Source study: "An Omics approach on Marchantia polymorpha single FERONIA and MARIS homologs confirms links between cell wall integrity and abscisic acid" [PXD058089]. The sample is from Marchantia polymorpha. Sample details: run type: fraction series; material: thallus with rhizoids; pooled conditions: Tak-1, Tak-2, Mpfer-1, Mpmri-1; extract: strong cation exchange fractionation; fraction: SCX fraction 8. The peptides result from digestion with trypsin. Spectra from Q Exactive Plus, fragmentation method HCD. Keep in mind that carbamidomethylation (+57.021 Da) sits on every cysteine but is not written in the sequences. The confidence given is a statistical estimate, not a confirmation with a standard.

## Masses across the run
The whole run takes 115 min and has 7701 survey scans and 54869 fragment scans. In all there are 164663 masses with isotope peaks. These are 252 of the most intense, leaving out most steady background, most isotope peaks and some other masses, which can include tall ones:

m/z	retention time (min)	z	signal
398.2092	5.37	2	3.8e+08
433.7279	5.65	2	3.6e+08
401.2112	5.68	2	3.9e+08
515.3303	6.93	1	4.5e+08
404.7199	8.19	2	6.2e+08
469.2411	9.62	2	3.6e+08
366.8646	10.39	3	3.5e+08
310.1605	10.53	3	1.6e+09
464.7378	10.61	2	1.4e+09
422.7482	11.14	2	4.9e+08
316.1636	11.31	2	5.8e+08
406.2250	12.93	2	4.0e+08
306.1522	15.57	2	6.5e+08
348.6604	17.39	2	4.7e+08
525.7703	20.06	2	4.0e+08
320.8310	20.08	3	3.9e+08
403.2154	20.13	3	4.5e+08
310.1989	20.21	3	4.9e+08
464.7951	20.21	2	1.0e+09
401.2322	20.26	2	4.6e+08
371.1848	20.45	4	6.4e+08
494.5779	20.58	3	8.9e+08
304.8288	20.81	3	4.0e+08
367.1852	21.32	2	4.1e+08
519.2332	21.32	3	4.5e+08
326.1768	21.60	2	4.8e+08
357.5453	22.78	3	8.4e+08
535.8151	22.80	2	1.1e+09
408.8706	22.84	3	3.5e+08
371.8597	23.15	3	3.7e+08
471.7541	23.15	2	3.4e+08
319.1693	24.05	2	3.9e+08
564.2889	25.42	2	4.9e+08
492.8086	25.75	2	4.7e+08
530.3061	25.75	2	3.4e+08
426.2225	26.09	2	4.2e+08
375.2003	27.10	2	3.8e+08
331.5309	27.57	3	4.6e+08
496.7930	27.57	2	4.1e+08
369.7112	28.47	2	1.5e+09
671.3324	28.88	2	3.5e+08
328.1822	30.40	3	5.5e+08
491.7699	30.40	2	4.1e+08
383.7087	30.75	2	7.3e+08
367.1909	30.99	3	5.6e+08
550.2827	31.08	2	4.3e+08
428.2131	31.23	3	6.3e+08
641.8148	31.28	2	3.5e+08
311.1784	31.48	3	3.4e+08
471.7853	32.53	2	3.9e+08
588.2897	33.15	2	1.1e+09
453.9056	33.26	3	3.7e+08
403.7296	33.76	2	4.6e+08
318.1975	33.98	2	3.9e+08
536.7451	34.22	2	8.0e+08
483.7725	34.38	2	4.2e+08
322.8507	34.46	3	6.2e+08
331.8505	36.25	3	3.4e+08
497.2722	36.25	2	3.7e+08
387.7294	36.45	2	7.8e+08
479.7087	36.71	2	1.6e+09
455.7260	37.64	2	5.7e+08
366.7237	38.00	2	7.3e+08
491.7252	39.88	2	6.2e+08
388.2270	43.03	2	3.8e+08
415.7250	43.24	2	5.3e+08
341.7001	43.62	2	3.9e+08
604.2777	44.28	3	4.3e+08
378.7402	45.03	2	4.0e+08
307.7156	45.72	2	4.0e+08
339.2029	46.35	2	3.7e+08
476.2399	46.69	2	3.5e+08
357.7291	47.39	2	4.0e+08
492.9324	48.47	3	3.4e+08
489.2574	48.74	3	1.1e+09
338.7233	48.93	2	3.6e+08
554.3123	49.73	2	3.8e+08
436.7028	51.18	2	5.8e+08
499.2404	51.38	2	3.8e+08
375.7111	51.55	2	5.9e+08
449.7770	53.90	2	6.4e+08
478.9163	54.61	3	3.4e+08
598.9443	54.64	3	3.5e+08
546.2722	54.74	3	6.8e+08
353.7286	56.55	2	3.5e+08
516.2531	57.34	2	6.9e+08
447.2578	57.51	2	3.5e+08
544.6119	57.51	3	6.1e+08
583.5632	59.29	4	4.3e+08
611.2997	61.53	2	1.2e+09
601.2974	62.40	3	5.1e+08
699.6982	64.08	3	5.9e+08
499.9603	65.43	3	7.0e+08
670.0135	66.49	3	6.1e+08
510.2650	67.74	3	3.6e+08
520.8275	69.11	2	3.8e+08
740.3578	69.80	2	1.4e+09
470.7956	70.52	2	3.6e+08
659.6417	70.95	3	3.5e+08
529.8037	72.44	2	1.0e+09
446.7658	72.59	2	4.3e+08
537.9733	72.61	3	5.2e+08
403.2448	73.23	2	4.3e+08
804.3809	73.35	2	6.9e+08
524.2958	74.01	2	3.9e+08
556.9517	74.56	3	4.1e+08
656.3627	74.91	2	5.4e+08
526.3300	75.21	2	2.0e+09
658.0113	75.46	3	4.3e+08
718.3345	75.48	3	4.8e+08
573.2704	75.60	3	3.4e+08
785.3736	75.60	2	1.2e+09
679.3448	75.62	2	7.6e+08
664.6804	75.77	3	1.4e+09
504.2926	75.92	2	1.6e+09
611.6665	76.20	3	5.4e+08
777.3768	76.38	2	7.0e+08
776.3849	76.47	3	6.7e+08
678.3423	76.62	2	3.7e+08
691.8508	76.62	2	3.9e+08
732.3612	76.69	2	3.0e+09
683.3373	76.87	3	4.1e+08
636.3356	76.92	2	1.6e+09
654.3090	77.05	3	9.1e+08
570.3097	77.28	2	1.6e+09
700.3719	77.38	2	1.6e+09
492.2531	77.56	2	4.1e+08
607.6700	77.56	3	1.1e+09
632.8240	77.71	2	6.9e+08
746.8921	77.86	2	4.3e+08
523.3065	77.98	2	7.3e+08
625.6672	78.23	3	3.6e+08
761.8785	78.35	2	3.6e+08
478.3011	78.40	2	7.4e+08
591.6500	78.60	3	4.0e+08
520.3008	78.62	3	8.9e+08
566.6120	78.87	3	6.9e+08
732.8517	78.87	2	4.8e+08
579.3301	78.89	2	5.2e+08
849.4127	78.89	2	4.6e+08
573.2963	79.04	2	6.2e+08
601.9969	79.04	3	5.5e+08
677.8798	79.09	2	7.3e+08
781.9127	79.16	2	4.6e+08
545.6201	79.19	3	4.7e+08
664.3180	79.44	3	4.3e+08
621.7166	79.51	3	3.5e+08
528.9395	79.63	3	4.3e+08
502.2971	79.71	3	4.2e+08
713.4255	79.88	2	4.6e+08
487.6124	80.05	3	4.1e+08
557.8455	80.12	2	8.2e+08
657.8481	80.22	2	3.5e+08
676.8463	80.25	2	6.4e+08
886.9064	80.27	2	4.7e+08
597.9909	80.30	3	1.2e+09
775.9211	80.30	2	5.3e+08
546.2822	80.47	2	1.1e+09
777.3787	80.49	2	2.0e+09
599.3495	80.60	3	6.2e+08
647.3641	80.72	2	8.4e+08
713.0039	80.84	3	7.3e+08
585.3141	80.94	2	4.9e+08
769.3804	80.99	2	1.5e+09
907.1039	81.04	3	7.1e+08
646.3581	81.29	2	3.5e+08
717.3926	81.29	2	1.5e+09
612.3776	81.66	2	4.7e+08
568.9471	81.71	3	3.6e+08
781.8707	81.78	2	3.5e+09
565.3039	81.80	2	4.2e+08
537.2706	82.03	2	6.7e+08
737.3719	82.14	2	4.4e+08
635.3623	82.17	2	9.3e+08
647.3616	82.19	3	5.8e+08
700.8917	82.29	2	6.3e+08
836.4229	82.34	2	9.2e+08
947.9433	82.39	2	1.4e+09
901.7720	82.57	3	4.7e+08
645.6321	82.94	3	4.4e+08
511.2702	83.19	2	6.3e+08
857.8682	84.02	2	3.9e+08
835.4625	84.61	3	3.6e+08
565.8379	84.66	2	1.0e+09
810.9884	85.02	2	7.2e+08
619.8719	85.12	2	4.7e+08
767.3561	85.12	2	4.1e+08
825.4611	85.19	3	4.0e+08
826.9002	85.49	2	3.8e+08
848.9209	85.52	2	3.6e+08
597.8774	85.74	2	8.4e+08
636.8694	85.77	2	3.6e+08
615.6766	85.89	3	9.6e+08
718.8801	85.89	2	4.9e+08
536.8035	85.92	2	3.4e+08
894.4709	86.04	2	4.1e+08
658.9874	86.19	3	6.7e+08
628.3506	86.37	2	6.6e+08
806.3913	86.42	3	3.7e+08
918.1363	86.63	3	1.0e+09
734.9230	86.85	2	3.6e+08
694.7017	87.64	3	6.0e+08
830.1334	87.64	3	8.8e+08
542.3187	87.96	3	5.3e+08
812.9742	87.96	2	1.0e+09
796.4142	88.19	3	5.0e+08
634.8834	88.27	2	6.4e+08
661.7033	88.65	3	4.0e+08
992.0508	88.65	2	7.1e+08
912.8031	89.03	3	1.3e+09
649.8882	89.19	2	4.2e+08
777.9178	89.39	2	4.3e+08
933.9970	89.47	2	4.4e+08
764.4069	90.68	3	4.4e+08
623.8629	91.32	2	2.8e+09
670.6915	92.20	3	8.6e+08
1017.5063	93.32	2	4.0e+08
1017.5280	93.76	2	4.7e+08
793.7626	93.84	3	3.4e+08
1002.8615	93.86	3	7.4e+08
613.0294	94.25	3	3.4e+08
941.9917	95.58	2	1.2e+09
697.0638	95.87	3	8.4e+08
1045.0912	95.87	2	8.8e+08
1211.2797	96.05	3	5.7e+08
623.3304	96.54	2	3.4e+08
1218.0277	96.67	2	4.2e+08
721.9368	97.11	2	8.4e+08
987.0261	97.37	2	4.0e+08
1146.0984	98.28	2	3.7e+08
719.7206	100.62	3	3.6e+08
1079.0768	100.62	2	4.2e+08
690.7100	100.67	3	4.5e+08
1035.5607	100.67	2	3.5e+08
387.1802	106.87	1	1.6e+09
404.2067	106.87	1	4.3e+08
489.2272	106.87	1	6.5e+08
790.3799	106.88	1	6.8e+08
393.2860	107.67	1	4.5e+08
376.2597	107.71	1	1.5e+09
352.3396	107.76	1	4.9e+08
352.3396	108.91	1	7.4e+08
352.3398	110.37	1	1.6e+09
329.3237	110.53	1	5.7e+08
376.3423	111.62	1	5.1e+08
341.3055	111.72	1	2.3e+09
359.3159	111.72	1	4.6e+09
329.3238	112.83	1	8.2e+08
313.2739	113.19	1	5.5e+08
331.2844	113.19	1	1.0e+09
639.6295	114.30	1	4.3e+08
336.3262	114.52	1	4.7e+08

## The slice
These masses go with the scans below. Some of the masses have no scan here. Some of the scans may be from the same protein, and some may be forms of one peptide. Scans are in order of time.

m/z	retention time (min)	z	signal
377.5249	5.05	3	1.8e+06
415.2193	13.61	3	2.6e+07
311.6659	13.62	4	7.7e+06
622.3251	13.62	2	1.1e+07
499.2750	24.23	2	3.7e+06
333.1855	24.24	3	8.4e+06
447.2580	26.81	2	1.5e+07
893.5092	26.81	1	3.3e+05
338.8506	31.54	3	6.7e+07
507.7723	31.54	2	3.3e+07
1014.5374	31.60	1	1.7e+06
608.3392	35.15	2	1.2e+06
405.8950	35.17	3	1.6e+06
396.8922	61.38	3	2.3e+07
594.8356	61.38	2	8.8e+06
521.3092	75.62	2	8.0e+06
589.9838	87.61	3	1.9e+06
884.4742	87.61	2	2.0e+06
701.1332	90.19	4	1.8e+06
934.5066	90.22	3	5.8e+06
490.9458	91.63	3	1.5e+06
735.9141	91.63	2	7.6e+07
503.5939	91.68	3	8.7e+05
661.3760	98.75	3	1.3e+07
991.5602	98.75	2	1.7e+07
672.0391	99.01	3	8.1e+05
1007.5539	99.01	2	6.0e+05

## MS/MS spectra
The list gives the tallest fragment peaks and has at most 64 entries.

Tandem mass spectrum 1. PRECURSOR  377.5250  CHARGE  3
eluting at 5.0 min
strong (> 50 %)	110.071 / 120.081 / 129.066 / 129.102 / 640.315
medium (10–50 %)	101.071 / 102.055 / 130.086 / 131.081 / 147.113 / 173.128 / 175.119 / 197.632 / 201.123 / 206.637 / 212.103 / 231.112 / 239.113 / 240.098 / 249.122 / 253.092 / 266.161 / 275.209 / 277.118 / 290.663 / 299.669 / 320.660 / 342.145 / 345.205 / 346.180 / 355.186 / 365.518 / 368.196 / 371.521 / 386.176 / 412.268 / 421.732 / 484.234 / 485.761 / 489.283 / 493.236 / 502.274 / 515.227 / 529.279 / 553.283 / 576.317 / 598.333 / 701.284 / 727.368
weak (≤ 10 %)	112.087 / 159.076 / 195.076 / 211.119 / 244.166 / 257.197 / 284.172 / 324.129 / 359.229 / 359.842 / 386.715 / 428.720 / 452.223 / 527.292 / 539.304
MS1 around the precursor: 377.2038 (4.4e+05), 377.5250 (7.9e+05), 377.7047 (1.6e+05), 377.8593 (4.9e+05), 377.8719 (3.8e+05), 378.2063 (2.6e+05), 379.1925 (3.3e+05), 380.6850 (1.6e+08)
Call: QQFEADHKK
Probability correct: 99%
Protein: FAD/NAD(P)-binding domain-containing protein (Mp_3g24240, A0AAF6B495)
Peak annotations: 129.102 y1-H2O, 120.081 imm. F, 110.071 imm. H, 147.113 y1, 130.086 y1-NH3, 101.071 a1, 206.637 y3++, 102.055 imm. E, 355.186 y6-H2O++, 598.333 y5, 275.209 y2, 240.098 b2-NH3, 412.268 y3, 371.521 parent-H2O+++, 493.236 y8-NH3++, 386.176 b3-H2O, 239.113 b2-H2O, 299.669 y5++, 290.663 y5-H2O++, 515.227 b4-H2O, 727.368 y6, 701.284 b6-H2O, 527.292 y4, 452.223 internal ADHK, 324.129 internal ADH, 428.720 y7-H2O++, 257.197 y2-H2O

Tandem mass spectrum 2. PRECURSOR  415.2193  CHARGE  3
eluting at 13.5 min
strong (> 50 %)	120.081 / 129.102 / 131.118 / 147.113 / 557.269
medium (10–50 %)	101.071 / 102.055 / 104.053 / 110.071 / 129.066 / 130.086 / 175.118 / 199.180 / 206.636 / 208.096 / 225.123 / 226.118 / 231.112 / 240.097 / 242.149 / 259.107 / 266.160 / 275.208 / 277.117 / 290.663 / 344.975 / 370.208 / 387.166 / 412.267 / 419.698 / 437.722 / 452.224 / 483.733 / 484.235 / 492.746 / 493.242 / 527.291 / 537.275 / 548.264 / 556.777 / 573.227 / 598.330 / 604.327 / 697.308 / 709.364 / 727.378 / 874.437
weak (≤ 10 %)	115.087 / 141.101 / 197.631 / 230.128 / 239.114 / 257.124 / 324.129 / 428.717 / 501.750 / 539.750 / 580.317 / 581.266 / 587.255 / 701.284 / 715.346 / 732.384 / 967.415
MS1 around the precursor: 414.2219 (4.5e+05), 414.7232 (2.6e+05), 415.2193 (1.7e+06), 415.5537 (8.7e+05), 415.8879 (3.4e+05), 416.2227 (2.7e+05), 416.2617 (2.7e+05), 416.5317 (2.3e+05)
Compared with scan 1, this peptide measures about 113.08 Da heavier. Recurring here: that scan's y1, y2, y3, y3++, y4, y5 and y6.
Call: LQQFEADHKK
Probability correct: 99%
Protein: FAD/NAD(P)-binding domain-containing protein (Mp_3g24240, A0AAF6B495)
Peak annotations: 129.102 y1-H2O, 120.081 imm. F, 557.269 y9-NH3++, 147.113 y1, 493.242 y8-NH3++, 412.267 y3, 242.149 b2, 598.330 y5, 492.746 y8-H2O++, 130.086 y1-NH3, 102.055 imm. E, 874.437 y7, 266.160 internal HK, 110.071 imm. H, 556.777 y9-H2O++, 275.208 y2, 727.378 y6, 101.071 imm. Q, 225.123 b2-NH3, 527.291 y4, 437.722 y7++, 709.364 y6-H2O, 206.636 y3++, 277.117 internal FE, 290.663 y5-H2O++, 452.224 internal ADHK, 259.107 internal FE-H2O, 370.208 b3, 428.717 y7-H2O++, 501.750 y8++, 324.129 internal ADH, 257.124 internal QQ, 580.317 y5-H2O

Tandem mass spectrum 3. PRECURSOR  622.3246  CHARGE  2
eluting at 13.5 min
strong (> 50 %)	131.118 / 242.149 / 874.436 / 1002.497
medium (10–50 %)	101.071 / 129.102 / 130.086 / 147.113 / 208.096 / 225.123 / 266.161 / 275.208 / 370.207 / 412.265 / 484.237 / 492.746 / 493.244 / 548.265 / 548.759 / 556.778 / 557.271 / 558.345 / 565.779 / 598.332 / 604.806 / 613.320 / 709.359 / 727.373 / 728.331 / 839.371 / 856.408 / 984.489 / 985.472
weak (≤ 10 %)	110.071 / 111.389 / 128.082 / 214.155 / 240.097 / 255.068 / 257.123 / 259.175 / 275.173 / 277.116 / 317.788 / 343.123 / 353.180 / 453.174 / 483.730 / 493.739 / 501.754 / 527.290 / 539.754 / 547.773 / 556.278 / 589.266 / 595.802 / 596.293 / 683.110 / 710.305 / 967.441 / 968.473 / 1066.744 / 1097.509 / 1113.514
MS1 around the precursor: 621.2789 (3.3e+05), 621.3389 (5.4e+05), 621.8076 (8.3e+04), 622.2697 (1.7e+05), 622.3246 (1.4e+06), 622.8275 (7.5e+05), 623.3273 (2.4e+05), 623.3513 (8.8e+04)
The same neutral mass as scan 2, at another charge and at about the same time. Shared peaks include that scan's y1, y2, y3, y4, y5, y6, y7 and y8++.
Call: LQQFEADHKK
Probability correct: 99%
Protein: FAD/NAD(P)-binding domain-containing protein (Mp_3g24240, A0AAF6B495)
Peak annotations: 242.149 b2, 1002.497 y8, 874.436 y7, 412.265 y3, 985.472 y8-NH3, 557.271 y9-NH3++, 225.123 b2-NH3, 147.113 y1, 493.244 y8-NH3++, 613.320 parent-H2O++, 556.778 y9-H2O++, 984.489 y8-H2O, 370.207 b3, 727.373 y6, 492.746 y8-H2O++, 101.071 imm. Q, 598.332 y5, 129.102 y1-H2O, 266.161 internal HK, 275.208 y2, 130.086 y1-NH3, 565.779 y9++, 709.359 y6-H2O, 527.290 y4, 110.071 imm. H, 214.155 a2, 501.754 y8++, 1113.514 y9-NH3, 257.123 internal QQ, 353.180 b3-NH3, 453.174 internal EADH, 277.116 internal FE

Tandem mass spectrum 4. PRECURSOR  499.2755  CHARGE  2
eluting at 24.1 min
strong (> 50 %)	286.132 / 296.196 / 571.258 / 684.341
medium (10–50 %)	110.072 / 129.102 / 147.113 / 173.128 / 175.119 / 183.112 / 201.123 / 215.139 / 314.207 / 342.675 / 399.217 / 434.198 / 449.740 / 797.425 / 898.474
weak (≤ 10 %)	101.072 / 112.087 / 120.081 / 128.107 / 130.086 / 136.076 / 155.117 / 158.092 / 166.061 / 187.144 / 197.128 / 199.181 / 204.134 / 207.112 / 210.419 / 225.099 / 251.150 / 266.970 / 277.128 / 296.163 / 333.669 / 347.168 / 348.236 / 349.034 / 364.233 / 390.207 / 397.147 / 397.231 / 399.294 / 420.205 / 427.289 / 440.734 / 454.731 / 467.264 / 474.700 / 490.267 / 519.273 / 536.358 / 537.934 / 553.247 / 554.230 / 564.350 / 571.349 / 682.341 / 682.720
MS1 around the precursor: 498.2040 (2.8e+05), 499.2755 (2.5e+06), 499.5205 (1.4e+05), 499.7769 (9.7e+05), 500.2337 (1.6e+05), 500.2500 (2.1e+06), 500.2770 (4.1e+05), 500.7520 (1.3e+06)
Call: VTLIHSGDR
Probability correct: 99%
Protein: FAD/NAD(P)-binding domain-containing protein (Mp_3g24240, A0AAF6B495)
Peak annotations: 571.258 y5, 296.196 b3-H2O, 286.132 y5++, 684.341 y6, 434.198 y4, 449.740 y8++, 399.217 y7++, 797.425 y7, 342.675 y6++, 175.119 y1, 201.123 b2, 173.128 a2, 110.072 imm. H, 183.112 b2-H2O, 898.474 y8, 314.207 b3, 215.139 internal TL, 347.168 y3, 187.144 internal TL-CO, 277.128 y5-H2O++, 490.267 parent-H2O++, 554.230 y5-NH3, 440.734 y8-H2O++, 197.128 internal TL-H2O, 553.247 y5-H2O, 390.207 y7-H2O++, 399.294 a4, 333.669 y6-H2O++, 364.233 internal LIH, 251.150 internal IH, 397.147 internal HSGD, 427.289 b4, 158.092 y1-NH3, 564.350 b5, 536.358 a5, 225.099 internal HS, 112.087 imm. R-NH3

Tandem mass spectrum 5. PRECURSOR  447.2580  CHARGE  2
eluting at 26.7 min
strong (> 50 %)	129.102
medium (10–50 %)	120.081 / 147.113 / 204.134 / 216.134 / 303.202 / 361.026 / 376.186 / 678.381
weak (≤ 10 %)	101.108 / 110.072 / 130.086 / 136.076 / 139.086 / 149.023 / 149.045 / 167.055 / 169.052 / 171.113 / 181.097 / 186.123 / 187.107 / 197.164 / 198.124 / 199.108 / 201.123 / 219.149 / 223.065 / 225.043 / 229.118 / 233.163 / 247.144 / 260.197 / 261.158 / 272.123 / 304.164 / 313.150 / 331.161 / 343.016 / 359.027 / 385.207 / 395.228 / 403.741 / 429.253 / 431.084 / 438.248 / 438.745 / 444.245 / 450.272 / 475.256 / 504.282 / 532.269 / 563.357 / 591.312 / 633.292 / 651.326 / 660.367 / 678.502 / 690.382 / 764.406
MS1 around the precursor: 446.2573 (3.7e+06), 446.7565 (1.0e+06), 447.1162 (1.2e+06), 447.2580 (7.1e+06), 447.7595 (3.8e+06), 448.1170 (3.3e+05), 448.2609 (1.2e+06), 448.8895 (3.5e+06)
Call: SKDLFVGK
Probability correct: 99%
Protein: FAD/NAD(P)-binding domain-containing protein (Mp_3g24240, A0AAF6B495)
Peak annotations: 129.102 y1-H2O, 678.381 y6, 204.134 y2, 376.186 internal DLF, 303.202 y3, 216.134 b2, 147.113 y1, 120.081 imm. F, 450.272 y4, 331.161 b3, 563.357 y5, 403.741 y7++, 130.086 y1-NH3, 229.118 internal DL, 186.123 y2-H2O, 199.108 b2-NH3, 198.124 b2-H2O, 395.228 y7-NH3++, 475.256 internal DLFV, 313.150 b3-H2O, 261.158 internal LF, 233.163 internal LF-CO, 591.312 b5, 438.745 parent-NH3++, 438.248 parent-H2O++, 444.245 b4, 201.123 internal DL-CO, 219.149 internal FV-CO, 247.144 internal FV, 101.108 imm. K, 187.107 y2-NH3, 690.382 b6, 304.164 internal FVG, 504.282 internal KDLF, 660.367 y6-H2O

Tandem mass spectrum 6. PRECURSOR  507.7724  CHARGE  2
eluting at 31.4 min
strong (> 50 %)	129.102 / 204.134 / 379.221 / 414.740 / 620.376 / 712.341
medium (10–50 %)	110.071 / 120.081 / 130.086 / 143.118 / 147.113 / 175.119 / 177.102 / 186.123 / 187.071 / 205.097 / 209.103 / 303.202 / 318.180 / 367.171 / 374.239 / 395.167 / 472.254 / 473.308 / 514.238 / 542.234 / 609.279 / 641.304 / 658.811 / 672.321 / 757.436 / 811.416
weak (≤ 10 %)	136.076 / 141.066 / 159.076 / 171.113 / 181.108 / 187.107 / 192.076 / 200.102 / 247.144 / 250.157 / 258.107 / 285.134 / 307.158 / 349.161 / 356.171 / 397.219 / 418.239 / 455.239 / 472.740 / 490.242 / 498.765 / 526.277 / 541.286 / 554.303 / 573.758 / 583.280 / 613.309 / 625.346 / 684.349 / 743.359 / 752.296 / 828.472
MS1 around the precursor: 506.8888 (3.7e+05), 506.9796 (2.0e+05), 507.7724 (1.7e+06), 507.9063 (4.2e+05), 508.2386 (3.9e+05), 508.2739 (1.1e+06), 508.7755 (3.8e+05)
Call: ADAHFVAVGK
Probability correct: 99%
Protein: FAD/NAD(P)-binding domain-containing protein (Mp_3g24240, A0AAF6B495)
Peak annotations: 204.134 y2, 129.102 y1-H2O, 414.740 y8++, 379.221 y7++, 620.376 y6, 712.341 b7, 110.071 imm. H, 147.113 y1, 641.304 b6, 186.123 y2-H2O, 130.086 y1-NH3, 542.234 b5, 395.167 b4, 367.171 a4, 209.103 internal AH, 303.202 y3, 374.239 y4, 473.308 y5, 187.071 b2, 472.254 y9++, 811.416 b8, 120.081 imm. F, 143.118 internal VA-CO, 757.436 y7, 514.238 a5, 318.180 internal FVA, 455.239 internal AHFV, 187.107 y2-NH3, 828.472 y8, 498.765 parent-H2O++, 181.108 internal AH-CO, 159.076 a2, 684.349 a7, 356.171 internal AHF, 285.134 internal HF, 171.113 internal VA, 613.309 a6, 247.144 internal FV, 258.107 b3

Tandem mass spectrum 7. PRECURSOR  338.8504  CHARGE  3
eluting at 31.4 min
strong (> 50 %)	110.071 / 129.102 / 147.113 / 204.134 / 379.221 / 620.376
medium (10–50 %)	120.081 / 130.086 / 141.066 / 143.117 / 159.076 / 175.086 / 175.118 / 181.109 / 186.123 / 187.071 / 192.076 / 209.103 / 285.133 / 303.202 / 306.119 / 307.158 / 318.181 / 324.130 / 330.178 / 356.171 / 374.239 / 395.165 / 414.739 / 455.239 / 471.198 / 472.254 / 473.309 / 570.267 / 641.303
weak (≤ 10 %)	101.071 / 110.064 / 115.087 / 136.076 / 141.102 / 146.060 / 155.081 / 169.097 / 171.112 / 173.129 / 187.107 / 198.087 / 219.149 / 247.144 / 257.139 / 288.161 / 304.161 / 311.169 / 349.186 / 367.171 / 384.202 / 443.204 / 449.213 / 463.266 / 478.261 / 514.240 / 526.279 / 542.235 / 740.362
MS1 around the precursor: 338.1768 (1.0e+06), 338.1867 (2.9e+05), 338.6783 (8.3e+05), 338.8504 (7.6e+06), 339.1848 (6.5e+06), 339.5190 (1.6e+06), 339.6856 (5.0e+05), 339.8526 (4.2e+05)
Same neutral mass as scan 6, in a different charge state and at about the same time. Shared peaks include that scan's y2, y3, y4, y5, y6, y7++, y8++ and y9++.
Call: ADAHFVAVGK
Probability correct: 99%
Protein: FAD/NAD(P)-binding domain-containing protein (Mp_3g24240, A0AAF6B495)
Peak annotations: 204.134 y2, 110.071 imm. H, 129.102 y1-H2O, 379.221 y7++, 147.113 y1, 620.376 y6, 130.086 y1-NH3, 209.103 internal AH, 120.081 imm. F, 324.130 internal DAH, 374.239 y4, 303.202 y3, 641.303 b6, 159.076 a2, 472.254 y9++, 186.123 y2-H2O, 471.198 internal DAHF, 473.309 y5, 414.739 y8++, 318.181 internal FVA, 187.071 b2, 285.133 internal HF, 395.165 b4, 455.239 internal AHFV, 181.109 internal AH-CO, 356.171 internal AHF, 143.117 internal VA-CO, 198.087 b4++, 187.107 y2-NH3, 247.144 internal FV, 219.149 internal FV-CO, 514.240 a5, 171.112 internal VA, 257.139 internal HF-CO, 367.171 a4, 542.235 b5, 384.202 internal HFV

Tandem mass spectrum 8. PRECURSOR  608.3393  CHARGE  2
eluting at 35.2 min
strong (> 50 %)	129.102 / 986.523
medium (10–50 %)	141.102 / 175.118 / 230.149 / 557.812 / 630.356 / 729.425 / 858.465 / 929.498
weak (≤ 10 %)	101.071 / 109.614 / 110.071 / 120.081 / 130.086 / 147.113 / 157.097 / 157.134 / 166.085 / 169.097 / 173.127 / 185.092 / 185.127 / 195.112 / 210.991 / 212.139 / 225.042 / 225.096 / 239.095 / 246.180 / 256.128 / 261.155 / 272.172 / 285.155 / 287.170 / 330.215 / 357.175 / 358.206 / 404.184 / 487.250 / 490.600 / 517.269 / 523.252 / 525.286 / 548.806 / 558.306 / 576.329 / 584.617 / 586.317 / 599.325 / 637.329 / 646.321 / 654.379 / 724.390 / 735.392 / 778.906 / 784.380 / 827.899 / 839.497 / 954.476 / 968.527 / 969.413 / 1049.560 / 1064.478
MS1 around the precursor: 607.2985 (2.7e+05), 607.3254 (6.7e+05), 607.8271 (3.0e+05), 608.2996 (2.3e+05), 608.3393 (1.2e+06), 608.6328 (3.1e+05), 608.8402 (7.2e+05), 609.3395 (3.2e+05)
Call: TKGAEVILNDR
Probability correct: 99%
Protein: FAD/NAD(P)-binding domain-containing protein (Mp_3g24240, A0AAF6B495)
Peak annotations: 986.523 y9, 230.149 b2, 175.118 y1, 557.812 y10++, 729.425 y6, 630.356 y5, 858.465 y7, 929.498 y8, 212.139 b2-H2O, 517.269 y4, 586.317 b6, 599.325 parent-H2O++, 358.206 b4, 357.175 internal GAEV, 404.184 y3, 487.250 b5, 287.170 b3, 330.215 a4, 548.806 y10-H2O++

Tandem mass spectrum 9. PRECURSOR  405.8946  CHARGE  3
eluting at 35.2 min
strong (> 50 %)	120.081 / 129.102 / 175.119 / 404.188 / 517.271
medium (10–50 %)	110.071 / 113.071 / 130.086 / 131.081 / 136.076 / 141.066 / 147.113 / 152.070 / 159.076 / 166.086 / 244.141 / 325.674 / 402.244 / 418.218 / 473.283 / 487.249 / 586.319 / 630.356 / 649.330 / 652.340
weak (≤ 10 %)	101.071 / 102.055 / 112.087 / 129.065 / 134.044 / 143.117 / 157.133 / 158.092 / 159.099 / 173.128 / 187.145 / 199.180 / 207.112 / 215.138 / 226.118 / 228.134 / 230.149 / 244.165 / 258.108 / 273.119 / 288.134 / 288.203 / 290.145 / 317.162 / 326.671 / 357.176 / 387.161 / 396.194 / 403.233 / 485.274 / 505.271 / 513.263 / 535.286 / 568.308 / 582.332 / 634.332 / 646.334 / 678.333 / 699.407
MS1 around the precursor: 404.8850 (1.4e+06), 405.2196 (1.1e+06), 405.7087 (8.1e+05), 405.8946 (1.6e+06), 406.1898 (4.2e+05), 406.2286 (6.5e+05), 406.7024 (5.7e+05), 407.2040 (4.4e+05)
The same neutral mass as scan 8, at another charge and at about the same time. Recurring here: that scan's b2, b5, b6, y1, y3, y4 and y5.
Call: TKGAEVILNDR
Probability correct: 99%
Protein: FAD/NAD(P)-binding domain-containing protein (Mp_3g24240, A0AAF6B495)
Peak annotations: 517.271 y4, 404.188 y3, 175.119 y1, 586.319 b6, 630.356 y5, 487.249 b5, 357.176 internal GAEV, 568.308 b6-H2O, 387.161 y3-NH3, 112.087 imm. R-NH3, 230.149 b2, 699.407 b7, 258.108 internal GAE, 158.092 y1-NH3, 102.055 imm. E, 290.145 y2, 273.119 y2-NH3

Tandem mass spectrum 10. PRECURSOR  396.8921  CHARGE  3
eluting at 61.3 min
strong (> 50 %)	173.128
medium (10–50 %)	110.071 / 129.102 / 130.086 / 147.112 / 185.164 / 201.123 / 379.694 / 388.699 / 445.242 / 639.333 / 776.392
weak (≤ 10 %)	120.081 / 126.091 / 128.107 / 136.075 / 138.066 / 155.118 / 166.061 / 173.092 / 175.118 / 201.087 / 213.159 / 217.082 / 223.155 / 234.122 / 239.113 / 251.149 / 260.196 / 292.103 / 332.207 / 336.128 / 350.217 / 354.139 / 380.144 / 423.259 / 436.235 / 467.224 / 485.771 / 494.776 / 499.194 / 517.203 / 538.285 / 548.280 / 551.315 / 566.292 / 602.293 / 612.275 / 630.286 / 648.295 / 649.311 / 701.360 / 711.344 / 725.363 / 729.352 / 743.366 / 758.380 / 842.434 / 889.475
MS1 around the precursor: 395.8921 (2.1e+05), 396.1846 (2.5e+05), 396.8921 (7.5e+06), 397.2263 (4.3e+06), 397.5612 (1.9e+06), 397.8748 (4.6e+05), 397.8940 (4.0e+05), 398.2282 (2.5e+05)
Call: SLVLHTDYLK
Probability correct: 99%
Protein: FAD/NAD(P)-binding domain-containing protein (Mp_3g24240, A0AAF6B495)
Peak annotations: 173.128 a2, 388.699 y6++, 185.164 internal LV-CO, 776.392 y6, 147.112 y1, 110.071 imm. H, 639.333 y5, 201.123 b2, 445.242 y7++, 379.694 y6-H2O++, 130.086 y1-NH3, 129.102 y1-H2O, 494.776 y8++, 136.075 imm. Y, 251.149 internal LH, 423.259 y3, 213.159 internal LV, 436.235 y7-H2O++, 350.217 internal VLH, 517.203 internal HTDY, 354.139 internal HTD, 380.144 internal TDY, 260.196 y2, 758.380 y6-H2O, 889.475 y7, 538.285 y4, 485.771 y8-H2O++, 239.113 internal HT, 467.224 internal LHTD, 223.155 internal LH-CO, 336.128 internal HTD-H2O, 551.315 y9++, 217.082 internal TD

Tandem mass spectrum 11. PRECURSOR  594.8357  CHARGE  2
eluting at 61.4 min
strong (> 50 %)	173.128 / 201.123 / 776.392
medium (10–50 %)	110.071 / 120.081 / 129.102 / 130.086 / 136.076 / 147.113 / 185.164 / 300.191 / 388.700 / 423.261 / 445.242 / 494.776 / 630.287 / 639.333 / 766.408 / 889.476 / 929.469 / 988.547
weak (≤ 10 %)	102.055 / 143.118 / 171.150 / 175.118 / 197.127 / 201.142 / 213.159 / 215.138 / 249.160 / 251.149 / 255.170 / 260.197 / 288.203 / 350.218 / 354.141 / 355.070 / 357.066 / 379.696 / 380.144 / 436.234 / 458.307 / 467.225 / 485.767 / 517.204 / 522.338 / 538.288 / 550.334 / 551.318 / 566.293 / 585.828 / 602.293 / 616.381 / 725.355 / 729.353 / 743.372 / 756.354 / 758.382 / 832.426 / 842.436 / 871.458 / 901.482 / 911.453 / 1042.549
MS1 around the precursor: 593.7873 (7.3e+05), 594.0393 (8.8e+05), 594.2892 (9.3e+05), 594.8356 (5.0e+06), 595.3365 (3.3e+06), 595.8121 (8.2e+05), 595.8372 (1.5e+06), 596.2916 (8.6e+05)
The same neutral mass as scan 10, at another charge and at about the same time. Recurring here: that scan's y4, y5, y6, y6++, y7, y7++, y8++ and y9++.
Call: SLVLHTDYLK
Probability correct: 99%
Protein: FAD/NAD(P)-binding domain-containing protein (Mp_3g24240, A0AAF6B495)
Peak annotations: 201.123 b2, 173.128 a2, 776.392 y6, 889.476 y7, 300.191 b3, 147.113 y1, 388.700 y6++, 129.102 y1-H2O, 639.333 y5, 130.086 y1-NH3, 988.547 y8, 494.776 y8++, 445.242 y7++, 929.469 b8, 423.261 y3, 136.076 imm. Y, 110.071 imm. H, 185.164 internal LV-CO, 766.408 b7, 551.318 y9++, 758.382 y6-H2O, 538.288 y4, 260.197 y2, 436.234 y7-H2O++, 251.149 internal LH, 467.225 internal LHTD, 354.141 internal HTD, 1042.549 b9, 550.334 b5, 517.204 internal HTDY, 522.338 a5, 379.696 y6-H2O++, 380.144 internal TDY, 213.159 internal LV, 350.218 internal VLH, 871.458 y7-H2O, 911.453 b8-H2O, 901.482 a8, 585.828 parent-H2O++, 485.767 y8-H2O++

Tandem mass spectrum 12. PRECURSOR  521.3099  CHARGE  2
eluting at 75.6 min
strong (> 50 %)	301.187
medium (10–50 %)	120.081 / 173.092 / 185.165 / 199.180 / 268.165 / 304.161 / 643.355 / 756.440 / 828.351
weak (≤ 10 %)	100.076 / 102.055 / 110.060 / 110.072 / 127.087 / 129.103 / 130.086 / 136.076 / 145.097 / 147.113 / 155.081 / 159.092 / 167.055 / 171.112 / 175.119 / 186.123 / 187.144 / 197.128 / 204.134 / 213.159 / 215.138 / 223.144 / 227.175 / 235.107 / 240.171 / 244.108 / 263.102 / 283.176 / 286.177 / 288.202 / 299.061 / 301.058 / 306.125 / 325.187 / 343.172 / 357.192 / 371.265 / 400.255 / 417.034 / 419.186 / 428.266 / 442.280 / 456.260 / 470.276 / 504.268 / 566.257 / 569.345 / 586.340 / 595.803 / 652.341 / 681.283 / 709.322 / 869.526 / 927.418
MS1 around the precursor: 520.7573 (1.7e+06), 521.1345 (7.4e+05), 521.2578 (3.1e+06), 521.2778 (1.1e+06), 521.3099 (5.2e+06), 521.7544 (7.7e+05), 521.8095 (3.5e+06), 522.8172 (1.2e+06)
Call: ATIIGWVPGK
Probability correct: 99%
Protein: FAD/NAD(P)-binding domain-containing protein (Mp_3g24240, A0AAF6B495)
Peak annotations: 301.187 y3, 268.165 b3-H2O, 643.355 y6, 756.440 y7, 173.092 b2, 199.180 internal II-CO, 145.097 a2, 400.255 y4, 204.134 y2, 286.177 b3, 357.192 internal IGW, 147.113 y1, 244.108 internal GW, 155.081 b2-H2O, 187.144 internal TI-CO, 283.176 y3-H2O, 456.260 internal IGWV, 129.103 y1-H2O, 869.526 y8, 159.092 imm. W, 227.175 internal II, 215.138 internal TI, 586.340 y5, 130.086 y1-NH3, 197.128 internal VP, 470.276 internal IIGW, 186.123 y2-H2O, 171.112 internal IG

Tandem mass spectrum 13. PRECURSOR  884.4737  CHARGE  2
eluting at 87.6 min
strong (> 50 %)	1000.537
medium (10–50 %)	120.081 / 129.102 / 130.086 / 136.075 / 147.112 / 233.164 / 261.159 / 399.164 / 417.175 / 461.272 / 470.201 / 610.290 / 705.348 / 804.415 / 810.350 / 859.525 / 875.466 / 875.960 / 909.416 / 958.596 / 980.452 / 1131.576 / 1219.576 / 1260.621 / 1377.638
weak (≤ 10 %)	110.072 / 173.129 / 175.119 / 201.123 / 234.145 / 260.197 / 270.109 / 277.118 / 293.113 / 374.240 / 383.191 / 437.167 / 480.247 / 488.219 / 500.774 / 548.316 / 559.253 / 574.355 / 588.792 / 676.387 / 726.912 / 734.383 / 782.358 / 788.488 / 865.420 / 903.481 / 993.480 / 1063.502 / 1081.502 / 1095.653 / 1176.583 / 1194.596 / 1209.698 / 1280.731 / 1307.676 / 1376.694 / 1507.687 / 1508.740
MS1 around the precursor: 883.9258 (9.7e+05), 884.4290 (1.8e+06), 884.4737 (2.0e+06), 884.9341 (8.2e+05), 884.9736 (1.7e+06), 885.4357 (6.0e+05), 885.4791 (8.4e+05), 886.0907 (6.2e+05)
Call: (-17.03)-QGFTAANHVATIISNIK
Probability correct: 99%
Protein: FAD/NAD(P)-binding domain-containing protein (Mp_3g24240, A0AAF6B495)
Peak annotations: 120.081 imm. F, 859.525 y8, 875.960 parent-NH3++, 147.112 y1, 461.272 y4, 129.102 y1-H2O, 810.350 b8, 470.201 b5-H2O, 417.175 b4, 875.466 parent-H2O++, 958.596 y9, 909.416 b9, 130.086 y1-NH3, 980.452 b10, 399.164 b4-H2O, 1307.676 b13, 1081.502 b11, 574.355 y5, 1095.653 y10, 1176.583 b12-H2O, 1209.698 y11, 1194.596 b12, 1508.740 b15, 260.197 y2, 488.219 b5, 788.488 y7, 374.240 y3, 110.072 imm. H, 588.792 b12-H2O++, 1280.731 y12, 1063.502 b11-H2O, 726.912 y14++, 782.358 a8, 1376.694 b14-H2O, 676.387 y13++, 559.253 b6
Probably co-isolated: LSSGYEMPVVGMGVWR, 2+, precursor 884.43. Ions: 175.119 y1, 201.123 b2, 705.348 y6, 804.415 y7, 903.481 y8, 1000.537 y9, 1131.576 y10, 1260.621 y11

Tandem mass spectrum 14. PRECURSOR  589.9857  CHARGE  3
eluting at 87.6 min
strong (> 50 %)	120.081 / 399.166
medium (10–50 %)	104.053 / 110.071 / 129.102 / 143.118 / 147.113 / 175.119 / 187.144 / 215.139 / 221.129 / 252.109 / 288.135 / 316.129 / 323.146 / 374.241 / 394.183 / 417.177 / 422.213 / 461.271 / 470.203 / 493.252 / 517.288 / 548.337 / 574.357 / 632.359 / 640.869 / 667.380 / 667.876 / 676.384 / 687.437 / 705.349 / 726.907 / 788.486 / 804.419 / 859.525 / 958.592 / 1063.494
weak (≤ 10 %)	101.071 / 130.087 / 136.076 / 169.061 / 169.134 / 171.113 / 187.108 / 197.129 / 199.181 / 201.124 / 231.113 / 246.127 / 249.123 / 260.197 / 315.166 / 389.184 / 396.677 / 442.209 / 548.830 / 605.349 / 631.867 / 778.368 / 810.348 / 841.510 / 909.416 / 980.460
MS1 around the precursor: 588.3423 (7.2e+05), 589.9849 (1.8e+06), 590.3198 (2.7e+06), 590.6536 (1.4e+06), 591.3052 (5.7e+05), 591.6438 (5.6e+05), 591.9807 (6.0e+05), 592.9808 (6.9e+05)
The same neutral mass as scan 13, at another charge and at about the same time. Shared peaks include scan 13's y3, y4, y5, y7, y8, y9, y13++ and y14++.
Call: (-17.03)-QGFTAANHVATIISNIK
Probability correct: 99%
Protein: FAD/NAD(P)-binding domain-containing protein (Mp_3g24240, A0AAF6B495)
Peak annotations: 120.081 imm. F, 399.166 b4-H2O, 574.357 y5, 859.525 y8, 417.177 b4, 676.384 y13++, 461.271 y4, 143.118 internal VA-CO, 221.129 internal FT-CO, 958.592 y9, 323.146 internal ANH, 470.203 b5-H2O, 640.869 y12++, 147.113 y1, 788.486 y7, 129.102 y1-H2O, 187.144 internal TI-CO, 110.071 imm. H, 288.135 a3, 687.437 y6, 548.337 y10++, 632.359 y12-NH3++, 1063.494 b11-H2O, 667.380 y13-H2O++, 667.876 y13-NH3++, 394.183 internal AANH, 316.129 b3, 726.907 y14++, 215.139 internal TI, 422.213 internal ANHV, 374.241 y3, 252.109 internal NH, 231.113 internal FT-H2O, 605.349 y11++, 909.416 b9, 197.129 internal TI-H2O, 171.113 internal VA, 315.166 internal ISN, 260.197 y2, 810.348 b8, 201.124 internal IS, 389.184 a4, 249.123 internal FT, 130.087 y1-NH3, 396.677 b8-H2O++, 980.460 b10, 101.071 imm. Q, 169.061 b2, 841.510 y8-H2O, 631.867 y12-H2O++

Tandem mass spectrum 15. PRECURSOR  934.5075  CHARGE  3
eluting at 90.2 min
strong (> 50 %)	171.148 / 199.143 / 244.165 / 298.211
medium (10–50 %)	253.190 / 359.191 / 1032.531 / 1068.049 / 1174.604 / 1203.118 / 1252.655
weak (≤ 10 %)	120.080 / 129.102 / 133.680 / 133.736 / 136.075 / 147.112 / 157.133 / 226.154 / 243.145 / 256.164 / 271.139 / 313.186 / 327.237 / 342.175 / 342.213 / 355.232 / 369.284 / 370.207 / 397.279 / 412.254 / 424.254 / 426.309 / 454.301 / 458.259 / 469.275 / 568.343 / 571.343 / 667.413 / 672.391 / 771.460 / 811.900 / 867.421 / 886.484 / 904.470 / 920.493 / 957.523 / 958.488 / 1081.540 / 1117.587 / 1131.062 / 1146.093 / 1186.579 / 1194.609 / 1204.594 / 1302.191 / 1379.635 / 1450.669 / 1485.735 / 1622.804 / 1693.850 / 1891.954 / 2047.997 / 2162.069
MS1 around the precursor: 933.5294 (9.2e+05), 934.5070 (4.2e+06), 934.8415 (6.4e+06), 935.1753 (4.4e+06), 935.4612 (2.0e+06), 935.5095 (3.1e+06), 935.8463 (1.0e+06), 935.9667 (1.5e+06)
Call: VVVVGGGVAGSLLAHGLENDADVTLVDPK
Probability correct: 99%
Protein: FAD/NAD(P)-binding domain-containing protein (Mp_3g24240, A0AAF6B495)
Peak annotations: 199.143 b2, 244.165 y2, 298.211 b3, 171.148 a2, 1203.118 y25++, 1252.655 y26++, 1068.049 y21++, 1032.531 y20++, 1174.604 y24++, 359.191 y3, 355.232 internal VVVG, 1302.191 y27++, 226.154 y2-H2O, 1485.735 y14, 568.343 b7, 129.102 y1-H2O, 1146.093 y23++, 256.164 internal VVG, 271.139 internal VGGG, 369.284 a4, 397.279 b4, 672.391 y6, 1622.804 y15, 771.460 y7, 147.112 y1, 957.523 y9, 458.259 y4, 1117.587 y22++, 313.186 internal VVGG, 811.900 y15++, 571.343 y5, 1194.609 y25-NH3++, 454.301 b5, 667.413 b8, 886.484 y8, 426.309 a5

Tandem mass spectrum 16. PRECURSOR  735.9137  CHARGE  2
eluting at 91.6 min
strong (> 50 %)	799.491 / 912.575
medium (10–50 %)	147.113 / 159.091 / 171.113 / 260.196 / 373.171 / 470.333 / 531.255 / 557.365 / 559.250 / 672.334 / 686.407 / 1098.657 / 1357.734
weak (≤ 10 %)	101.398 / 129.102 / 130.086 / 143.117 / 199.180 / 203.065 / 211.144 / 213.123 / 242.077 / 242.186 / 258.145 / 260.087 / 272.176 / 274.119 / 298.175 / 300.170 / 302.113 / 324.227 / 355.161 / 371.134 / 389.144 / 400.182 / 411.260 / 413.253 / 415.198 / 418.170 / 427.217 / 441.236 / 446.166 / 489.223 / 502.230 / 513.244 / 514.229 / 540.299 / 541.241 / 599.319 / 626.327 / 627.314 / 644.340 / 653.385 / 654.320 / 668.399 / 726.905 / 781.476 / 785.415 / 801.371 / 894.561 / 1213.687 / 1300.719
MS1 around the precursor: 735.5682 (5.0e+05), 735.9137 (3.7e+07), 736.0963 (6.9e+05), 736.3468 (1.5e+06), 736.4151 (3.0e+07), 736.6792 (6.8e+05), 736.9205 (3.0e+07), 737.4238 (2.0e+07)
Call: LGSDWLLESPILK
Probability correct: 99%
Protein: FAD/NAD(P)-binding domain-containing protein (Mp_3g24240, A0AAF6B495)
Peak annotations: 799.491 y7, 912.575 y8, 686.407 y6, 557.365 y5, 470.333 y4, 159.091 imm. W, 1098.657 y9, 373.171 b4, 171.113 b2, 531.255 a5, 559.250 b5, 260.196 y2, 672.334 b6, 1357.734 y12, 147.113 y1, 1213.687 y10, 389.144 internal SDW, 355.161 b4-H2O, 258.145 b3, 302.113 internal DW, 654.320 b6-H2O, 541.241 b5-H2O, 644.340 a6, 272.176 internal WL-CO, 1300.719 y11, 300.170 internal WL, 668.399 y6-H2O, 130.086 y1-NH3, 446.166 internal GSDW, 415.198 internal DWL, 129.102 y1-H2O, 726.905 parent-H2O++, 411.260 internal SPIL, 298.175 internal SPI, 242.077 internal GSD-H2O, 274.119 internal DW-CO, 260.087 internal GSD, 324.227 internal PIL, 211.144 internal PI, 502.230 internal SDWL, 143.117 a2, 427.217 internal LESP, 413.253 internal WLL, 781.476 y7-H2O, 203.065 internal SD, 371.134 internal SDW-H2O, 894.561 y8-H2O, 242.186 y2-H2O, 785.415 b7

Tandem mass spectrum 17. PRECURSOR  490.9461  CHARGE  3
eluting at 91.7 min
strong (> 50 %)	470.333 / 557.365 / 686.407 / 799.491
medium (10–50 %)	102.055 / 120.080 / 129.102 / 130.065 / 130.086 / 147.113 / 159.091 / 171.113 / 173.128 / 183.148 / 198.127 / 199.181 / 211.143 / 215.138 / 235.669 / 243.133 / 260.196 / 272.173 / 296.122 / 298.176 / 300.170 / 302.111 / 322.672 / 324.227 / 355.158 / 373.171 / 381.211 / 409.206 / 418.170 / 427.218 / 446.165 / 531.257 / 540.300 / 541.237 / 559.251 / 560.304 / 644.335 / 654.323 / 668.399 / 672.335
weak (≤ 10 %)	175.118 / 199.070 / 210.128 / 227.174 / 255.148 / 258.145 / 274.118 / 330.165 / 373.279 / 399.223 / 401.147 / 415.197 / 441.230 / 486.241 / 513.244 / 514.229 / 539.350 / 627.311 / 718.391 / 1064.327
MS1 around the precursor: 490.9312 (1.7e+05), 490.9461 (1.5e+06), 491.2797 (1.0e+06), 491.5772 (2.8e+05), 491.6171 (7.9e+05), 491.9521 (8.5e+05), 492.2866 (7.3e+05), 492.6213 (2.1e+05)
Same neutral mass as scan 16, at another charge and at about the same time. Recurring here: scan 16's b5, b6, y1, y2, y4, y5, y6 and y7.
Call: LGSDWLLESPILK
Probability correct: 99%
Protein: FAD/NAD(P)-binding domain-containing protein (Mp_3g24240, A0AAF6B495)
Peak annotations: 686.407 y6, 799.491 y7, 557.365 y5, 470.333 y4, 559.251 b5, 260.196 y2, 531.257 a5, 159.091 imm. W, 672.335 b6, 102.055 imm. E, 147.113 y1, 668.399 y6-H2O, 211.143 internal PI, 215.138 internal LE-CO, 373.171 b4, 129.102 y1-H2O, 183.148 internal PI-CO, 298.176 internal SPI, 654.323 b6-H2O, 171.113 b2, 199.181 internal LL-CO, 427.218 internal LESP, 243.133 internal LE, 644.335 a6, 235.669 y4++, 541.237 b5-H2O, 272.173 internal WL-CO, 324.227 internal PIL, 302.111 internal DW, 446.165 internal GSDW, 300.170 internal WL, 130.086 y1-NH3, 355.158 b4-H2O, 274.118 internal DW-CO, 373.279 y3, 330.165 internal LES, 227.174 internal LL, 415.197 internal DWL, 258.145 b3, 539.350 y5-H2O

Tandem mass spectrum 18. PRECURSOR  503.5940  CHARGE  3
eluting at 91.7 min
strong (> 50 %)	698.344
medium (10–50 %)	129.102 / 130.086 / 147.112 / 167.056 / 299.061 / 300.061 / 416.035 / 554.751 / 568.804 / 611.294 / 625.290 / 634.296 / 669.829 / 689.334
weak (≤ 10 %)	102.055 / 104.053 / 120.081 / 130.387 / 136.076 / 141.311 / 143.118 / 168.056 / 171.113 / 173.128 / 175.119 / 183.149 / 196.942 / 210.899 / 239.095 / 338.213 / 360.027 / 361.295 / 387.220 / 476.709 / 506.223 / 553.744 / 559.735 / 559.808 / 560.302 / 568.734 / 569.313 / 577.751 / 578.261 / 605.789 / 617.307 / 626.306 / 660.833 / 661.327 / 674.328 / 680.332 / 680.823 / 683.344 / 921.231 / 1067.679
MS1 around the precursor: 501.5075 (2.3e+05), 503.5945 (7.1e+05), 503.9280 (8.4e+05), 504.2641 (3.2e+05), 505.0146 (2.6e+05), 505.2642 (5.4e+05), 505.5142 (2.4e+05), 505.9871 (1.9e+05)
Call: LGSDWLLESPILK with a calcium ion in place of two protons (+37.947 Da); the site is not settled
Probability correct: 30%
Protein: FAD/NAD(P)-binding domain-containing protein (Mp_3g24240, A0AAF6B495), if the peptide is right
Peak annotations: 698.344 y12++, 689.334 y12-H2O++, 130.086 y1-NH3, 568.804 y9++, 129.102 y1-H2O, 147.112 y1, 669.829 y11++, 171.113 b2, 660.833 y11-H2O++, 143.118 a2, 617.307 y10-H2O++

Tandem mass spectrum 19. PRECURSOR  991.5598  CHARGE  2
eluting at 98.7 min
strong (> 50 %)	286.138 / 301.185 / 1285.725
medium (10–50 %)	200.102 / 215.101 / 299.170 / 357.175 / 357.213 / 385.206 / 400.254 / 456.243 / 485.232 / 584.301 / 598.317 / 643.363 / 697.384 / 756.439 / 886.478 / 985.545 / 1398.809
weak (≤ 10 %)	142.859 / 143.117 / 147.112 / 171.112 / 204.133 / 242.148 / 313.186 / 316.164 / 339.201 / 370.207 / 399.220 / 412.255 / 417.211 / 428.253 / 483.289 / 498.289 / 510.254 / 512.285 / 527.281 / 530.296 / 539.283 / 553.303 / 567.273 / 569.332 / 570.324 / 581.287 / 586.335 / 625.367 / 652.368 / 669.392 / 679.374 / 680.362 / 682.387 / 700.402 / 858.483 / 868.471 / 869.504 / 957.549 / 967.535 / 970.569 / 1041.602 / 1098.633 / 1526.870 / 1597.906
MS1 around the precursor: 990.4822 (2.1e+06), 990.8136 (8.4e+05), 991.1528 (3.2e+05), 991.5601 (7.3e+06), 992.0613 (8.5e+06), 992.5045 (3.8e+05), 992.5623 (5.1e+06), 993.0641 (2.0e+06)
Against scan 12, the neutral mass is about 940.50 Da heavier. Recurring here: that scan's y1, y2, y3, y4, y5 and y7.
Call: VDAVAQLPFATIIGWVPGK
Probability correct: 99%
Protein: FAD/NAD(P)-binding domain-containing protein (Mp_3g24240, A0AAF6B495)
Peak annotations: 301.185 y3, 1285.725 y12, 286.138 b3, 357.175 internal DAVA, 697.384 b7, 400.254 y4, 584.301 b6, 385.206 b4, 200.102 internal AQ, 456.243 b5, 1398.809 y13, 357.213 a4, 215.101 b2, 756.439 y7, 299.170 internal VAQ, 313.186 internal AQL, 530.296 internal PFATI, 204.133 y2, 1597.906 y15, 171.112 internal AV, 339.201 internal QLP, 970.569 y9, 242.148 internal QL, 1526.870 y14, 147.112 y1, 669.392 a7, 417.211 internal PFAT, 143.117 internal AV-CO, 567.273 b6-NH3, 412.255 internal VAQL, 370.207 internal AVAQ, 586.335 y5, 1041.602 y10, 680.362 b7-NH3, 316.164 internal PFA, 679.374 b7-H2O

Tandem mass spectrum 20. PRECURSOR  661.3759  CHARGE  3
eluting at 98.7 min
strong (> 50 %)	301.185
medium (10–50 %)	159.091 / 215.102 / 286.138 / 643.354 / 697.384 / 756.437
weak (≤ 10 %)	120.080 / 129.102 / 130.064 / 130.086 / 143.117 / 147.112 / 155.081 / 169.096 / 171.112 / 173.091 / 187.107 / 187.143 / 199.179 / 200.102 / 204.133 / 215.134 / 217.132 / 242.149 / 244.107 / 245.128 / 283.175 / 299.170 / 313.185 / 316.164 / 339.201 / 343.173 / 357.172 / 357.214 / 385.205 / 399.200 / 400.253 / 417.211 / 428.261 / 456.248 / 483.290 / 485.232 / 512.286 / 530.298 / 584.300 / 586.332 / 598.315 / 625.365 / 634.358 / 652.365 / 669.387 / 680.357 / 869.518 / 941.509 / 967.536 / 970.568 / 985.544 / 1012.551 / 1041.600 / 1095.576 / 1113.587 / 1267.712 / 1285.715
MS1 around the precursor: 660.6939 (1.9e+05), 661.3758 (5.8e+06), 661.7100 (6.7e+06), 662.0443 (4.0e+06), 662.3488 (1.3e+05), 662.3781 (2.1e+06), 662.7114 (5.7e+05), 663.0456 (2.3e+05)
Same neutral mass as scan 19, at another charge and at about the same time. Shared peaks include scan 19's y2, y3, y4, y5, y7, y9, y10 and y12.
Call: VDAVAQLPFATIIGWVPGK
Probability correct: 99%
Protein: FAD/NAD(P)-binding domain-containing protein (Mp_3g24240, A0AAF6B495)
Peak annotations: 301.185 y3, 643.354 y6, 286.138 b3, 756.437 y7, 215.102 b2, 697.384 b7, 159.091 imm. W, 204.133 y2, 200.102 internal AQ, 400.253 y4, 584.300 b6, 385.205 b4, 147.112 y1, 217.132 internal PF-CO, 316.164 internal PFA, 244.107 internal GW, 283.175 y3-H2O, 586.332 y5, 171.112 internal AV, 187.107 a2, 339.201 internal QLP, 245.128 internal PF, 120.080 imm. F, 1095.576 b11-H2O, 143.117 internal AV-CO, 970.568 y9, 1285.715 y12, 129.102 y1-H2O, 313.185 internal AQL, 417.211 internal PFAT, 869.518 y8, 299.170 internal VAQ, 530.298 internal PFATI, 1113.587 b11, 357.214 a4, 634.358 y12-H2O++, 1041.600 y10, 242.149 internal QL, 1267.712 y12-H2O, 941.509 b9, 173.091 internal AT, 155.081 internal PG, 343.173 internal GWV, 680.357 b7-NH3, 130.086 y1-NH3, 669.387 a7

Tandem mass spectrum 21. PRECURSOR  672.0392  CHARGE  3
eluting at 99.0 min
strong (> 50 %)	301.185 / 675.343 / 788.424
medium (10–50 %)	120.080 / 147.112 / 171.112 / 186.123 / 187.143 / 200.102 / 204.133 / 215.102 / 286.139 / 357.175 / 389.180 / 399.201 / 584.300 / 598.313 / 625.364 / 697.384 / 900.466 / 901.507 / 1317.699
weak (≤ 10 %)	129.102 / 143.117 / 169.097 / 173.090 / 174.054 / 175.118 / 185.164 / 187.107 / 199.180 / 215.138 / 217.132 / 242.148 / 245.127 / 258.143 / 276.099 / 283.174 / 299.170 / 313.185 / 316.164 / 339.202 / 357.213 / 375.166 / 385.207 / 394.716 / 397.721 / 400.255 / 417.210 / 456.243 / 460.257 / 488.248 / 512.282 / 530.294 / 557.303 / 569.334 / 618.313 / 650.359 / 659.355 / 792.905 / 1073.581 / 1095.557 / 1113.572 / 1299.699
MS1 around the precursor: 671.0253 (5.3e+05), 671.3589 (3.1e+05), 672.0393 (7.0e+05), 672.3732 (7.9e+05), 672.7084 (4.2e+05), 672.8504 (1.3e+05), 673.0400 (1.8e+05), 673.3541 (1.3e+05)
Relative to scan 20, this peptide measures about 31.99 Da heavier. The peaks in common include that scan's b3, b4, b6, b7, y1, y2, y3 and y4. Shifted by that mass: that scan's y5 to 618.313, y6 to 675.343, y7 to 788.424, y8 to 901.507, y10 to 1073.581.
Call: VDAVAQLPFATIIGW(+31.99)VPGK
Probability correct: 90%
Protein: FAD/NAD(P)-binding domain-containing protein (Mp_3g24240, A0AAF6B495)
Peak annotations: 301.185 y3, 675.343 y6, 788.424 y7, 286.139 b3, 697.384 b7, 215.102 b2, 200.102 internal AQ, 901.507 y8, 187.143 internal TI-CO, 584.300 b6, 204.133 y2, 120.080 imm. F, 186.123 y2-H2O, 357.175 internal DAVA, 1317.699 y12, 389.180 internal IGW(+31.99), 171.112 internal AV, 147.112 y1, 217.132 internal PF-CO, 488.248 internal IGW(+31.99)V, 143.117 internal AV-CO, 385.207 b4, 187.107 a2, 357.213 a4, 400.255 y4, 316.164 internal PFA, 129.102 y1-H2O, 1299.699 y12-H2O, 456.243 b5, 394.716 y7++, 276.099 internal GW(+31.99), 283.174 y3-H2O, 299.170 internal VAQ, 417.210 internal PFAT, 245.127 internal PF, 258.143 a3, 242.148 internal QL, 1073.581 y10, 659.355 y12++, 313.185 internal AQL, 618.313 y5, 650.359 y12-H2O++, 530.294 internal PFATI, 215.138 internal TI, 375.166 internal GW(+31.99)V, 339.202 internal QLP, 173.090 internal AT

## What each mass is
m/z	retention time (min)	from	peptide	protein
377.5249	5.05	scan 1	QQFEADHKK	FAD/NAD(P)-binding domain-containing protein (A0AAF6B495)
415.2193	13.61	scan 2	LQQFEADHKK	FAD/NAD(P)-binding domain-containing protein (A0AAF6B495)
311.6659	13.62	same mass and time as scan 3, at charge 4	LQQFEADHKK	FAD/NAD(P)-binding domain-containing protein (A0AAF6B495)
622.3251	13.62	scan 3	LQQFEADHKK	FAD/NAD(P)-binding domain-containing protein (A0AAF6B495)
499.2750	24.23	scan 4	VTLIHSGDR	FAD/NAD(P)-binding domain-containing protein (A0AAF6B495)
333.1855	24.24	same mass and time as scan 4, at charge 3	VTLIHSGDR	FAD/NAD(P)-binding domain-containing protein (A0AAF6B495)
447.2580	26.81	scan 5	SKDLFVGK	FAD/NAD(P)-binding domain-containing protein (A0AAF6B495)
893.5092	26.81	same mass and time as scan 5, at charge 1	SKDLFVGK	FAD/NAD(P)-binding domain-containing protein (A0AAF6B495)
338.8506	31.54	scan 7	ADAHFVAVGK	FAD/NAD(P)-binding domain-containing protein (A0AAF6B495)
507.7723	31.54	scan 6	ADAHFVAVGK	FAD/NAD(P)-binding domain-containing protein (A0AAF6B495)
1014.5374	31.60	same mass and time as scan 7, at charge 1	ADAHFVAVGK	FAD/NAD(P)-binding domain-containing protein (A0AAF6B495)
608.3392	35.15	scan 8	TKGAEVILNDR	FAD/NAD(P)-binding domain-containing protein (A0AAF6B495)
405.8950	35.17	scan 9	TKGAEVILNDR	FAD/NAD(P)-binding domain-containing protein (A0AAF6B495)
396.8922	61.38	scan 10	SLVLHTDYLK	FAD/NAD(P)-binding domain-containing protein (A0AAF6B495)
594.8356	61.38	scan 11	SLVLHTDYLK	FAD/NAD(P)-binding domain-containing protein (A0AAF6B495)
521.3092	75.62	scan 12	ATIIGWVPGK	FAD/NAD(P)-binding domain-containing protein (A0AAF6B495)
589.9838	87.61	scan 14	(-17.03)-QGFTAANHVATIISNIK	FAD/NAD(P)-binding domain-containing protein (A0AAF6B495)
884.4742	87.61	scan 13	(-17.03)-QGFTAANHVATIISNIK	FAD/NAD(P)-binding domain-containing protein (A0AAF6B495)
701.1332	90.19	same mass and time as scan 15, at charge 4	VVVVGGGVAGSLLAHGLENDADVTLVDPK	FAD/NAD(P)-binding domain-containing protein (A0AAF6B495)
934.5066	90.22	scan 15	VVVVGGGVAGSLLAHGLENDADVTLVDPK	FAD/NAD(P)-binding domain-containing protein (A0AAF6B495)
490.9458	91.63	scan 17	LGSDWLLESPILK	FAD/NAD(P)-binding domain-containing protein (A0AAF6B495)
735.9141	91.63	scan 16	LGSDWLLESPILK	FAD/NAD(P)-binding domain-containing protein (A0AAF6B495)
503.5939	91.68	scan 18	LGSDWLLESPILK + a calcium ion in place of two protons (+37.947 Da) (site open) (only a guess)	FAD/NAD(P)-binding domain-containing protein (A0AAF6B495), if the peptide is right
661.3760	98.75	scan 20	VDAVAQLPFATIIGWVPGK	FAD/NAD(P)-binding domain-containing protein (A0AAF6B495)
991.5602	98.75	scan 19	VDAVAQLPFATIIGWVPGK	FAD/NAD(P)-binding domain-containing protein (A0AAF6B495)
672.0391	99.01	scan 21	VDAVAQLPFATIIGW(+31.99)VPGK	FAD/NAD(P)-binding domain-containing protein (A0AAF6B495)
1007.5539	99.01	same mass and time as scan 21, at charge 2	VDAVAQLPFATIIGW(+31.99)VPGK	FAD/NAD(P)-binding domain-containing protein (A0AAF6B495)

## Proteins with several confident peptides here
- Scans 1, 2, 3, 4, 5, 6, 7, 8, 9, 10, 11, 12, 13, 14, 15, 16, 17, 19, 20 and 21: 12 peptides of FAD/NAD(P)-binding domain-containing protein (Mp_3g24240, A0AAF6B495). These scans cover residues 8-36, 58-67, 115-124, 156-164, 183-193, 214-223, 225-237, 274-290, 319-337 and 340-347 of its 357 residues. Scan 18 may belong here too.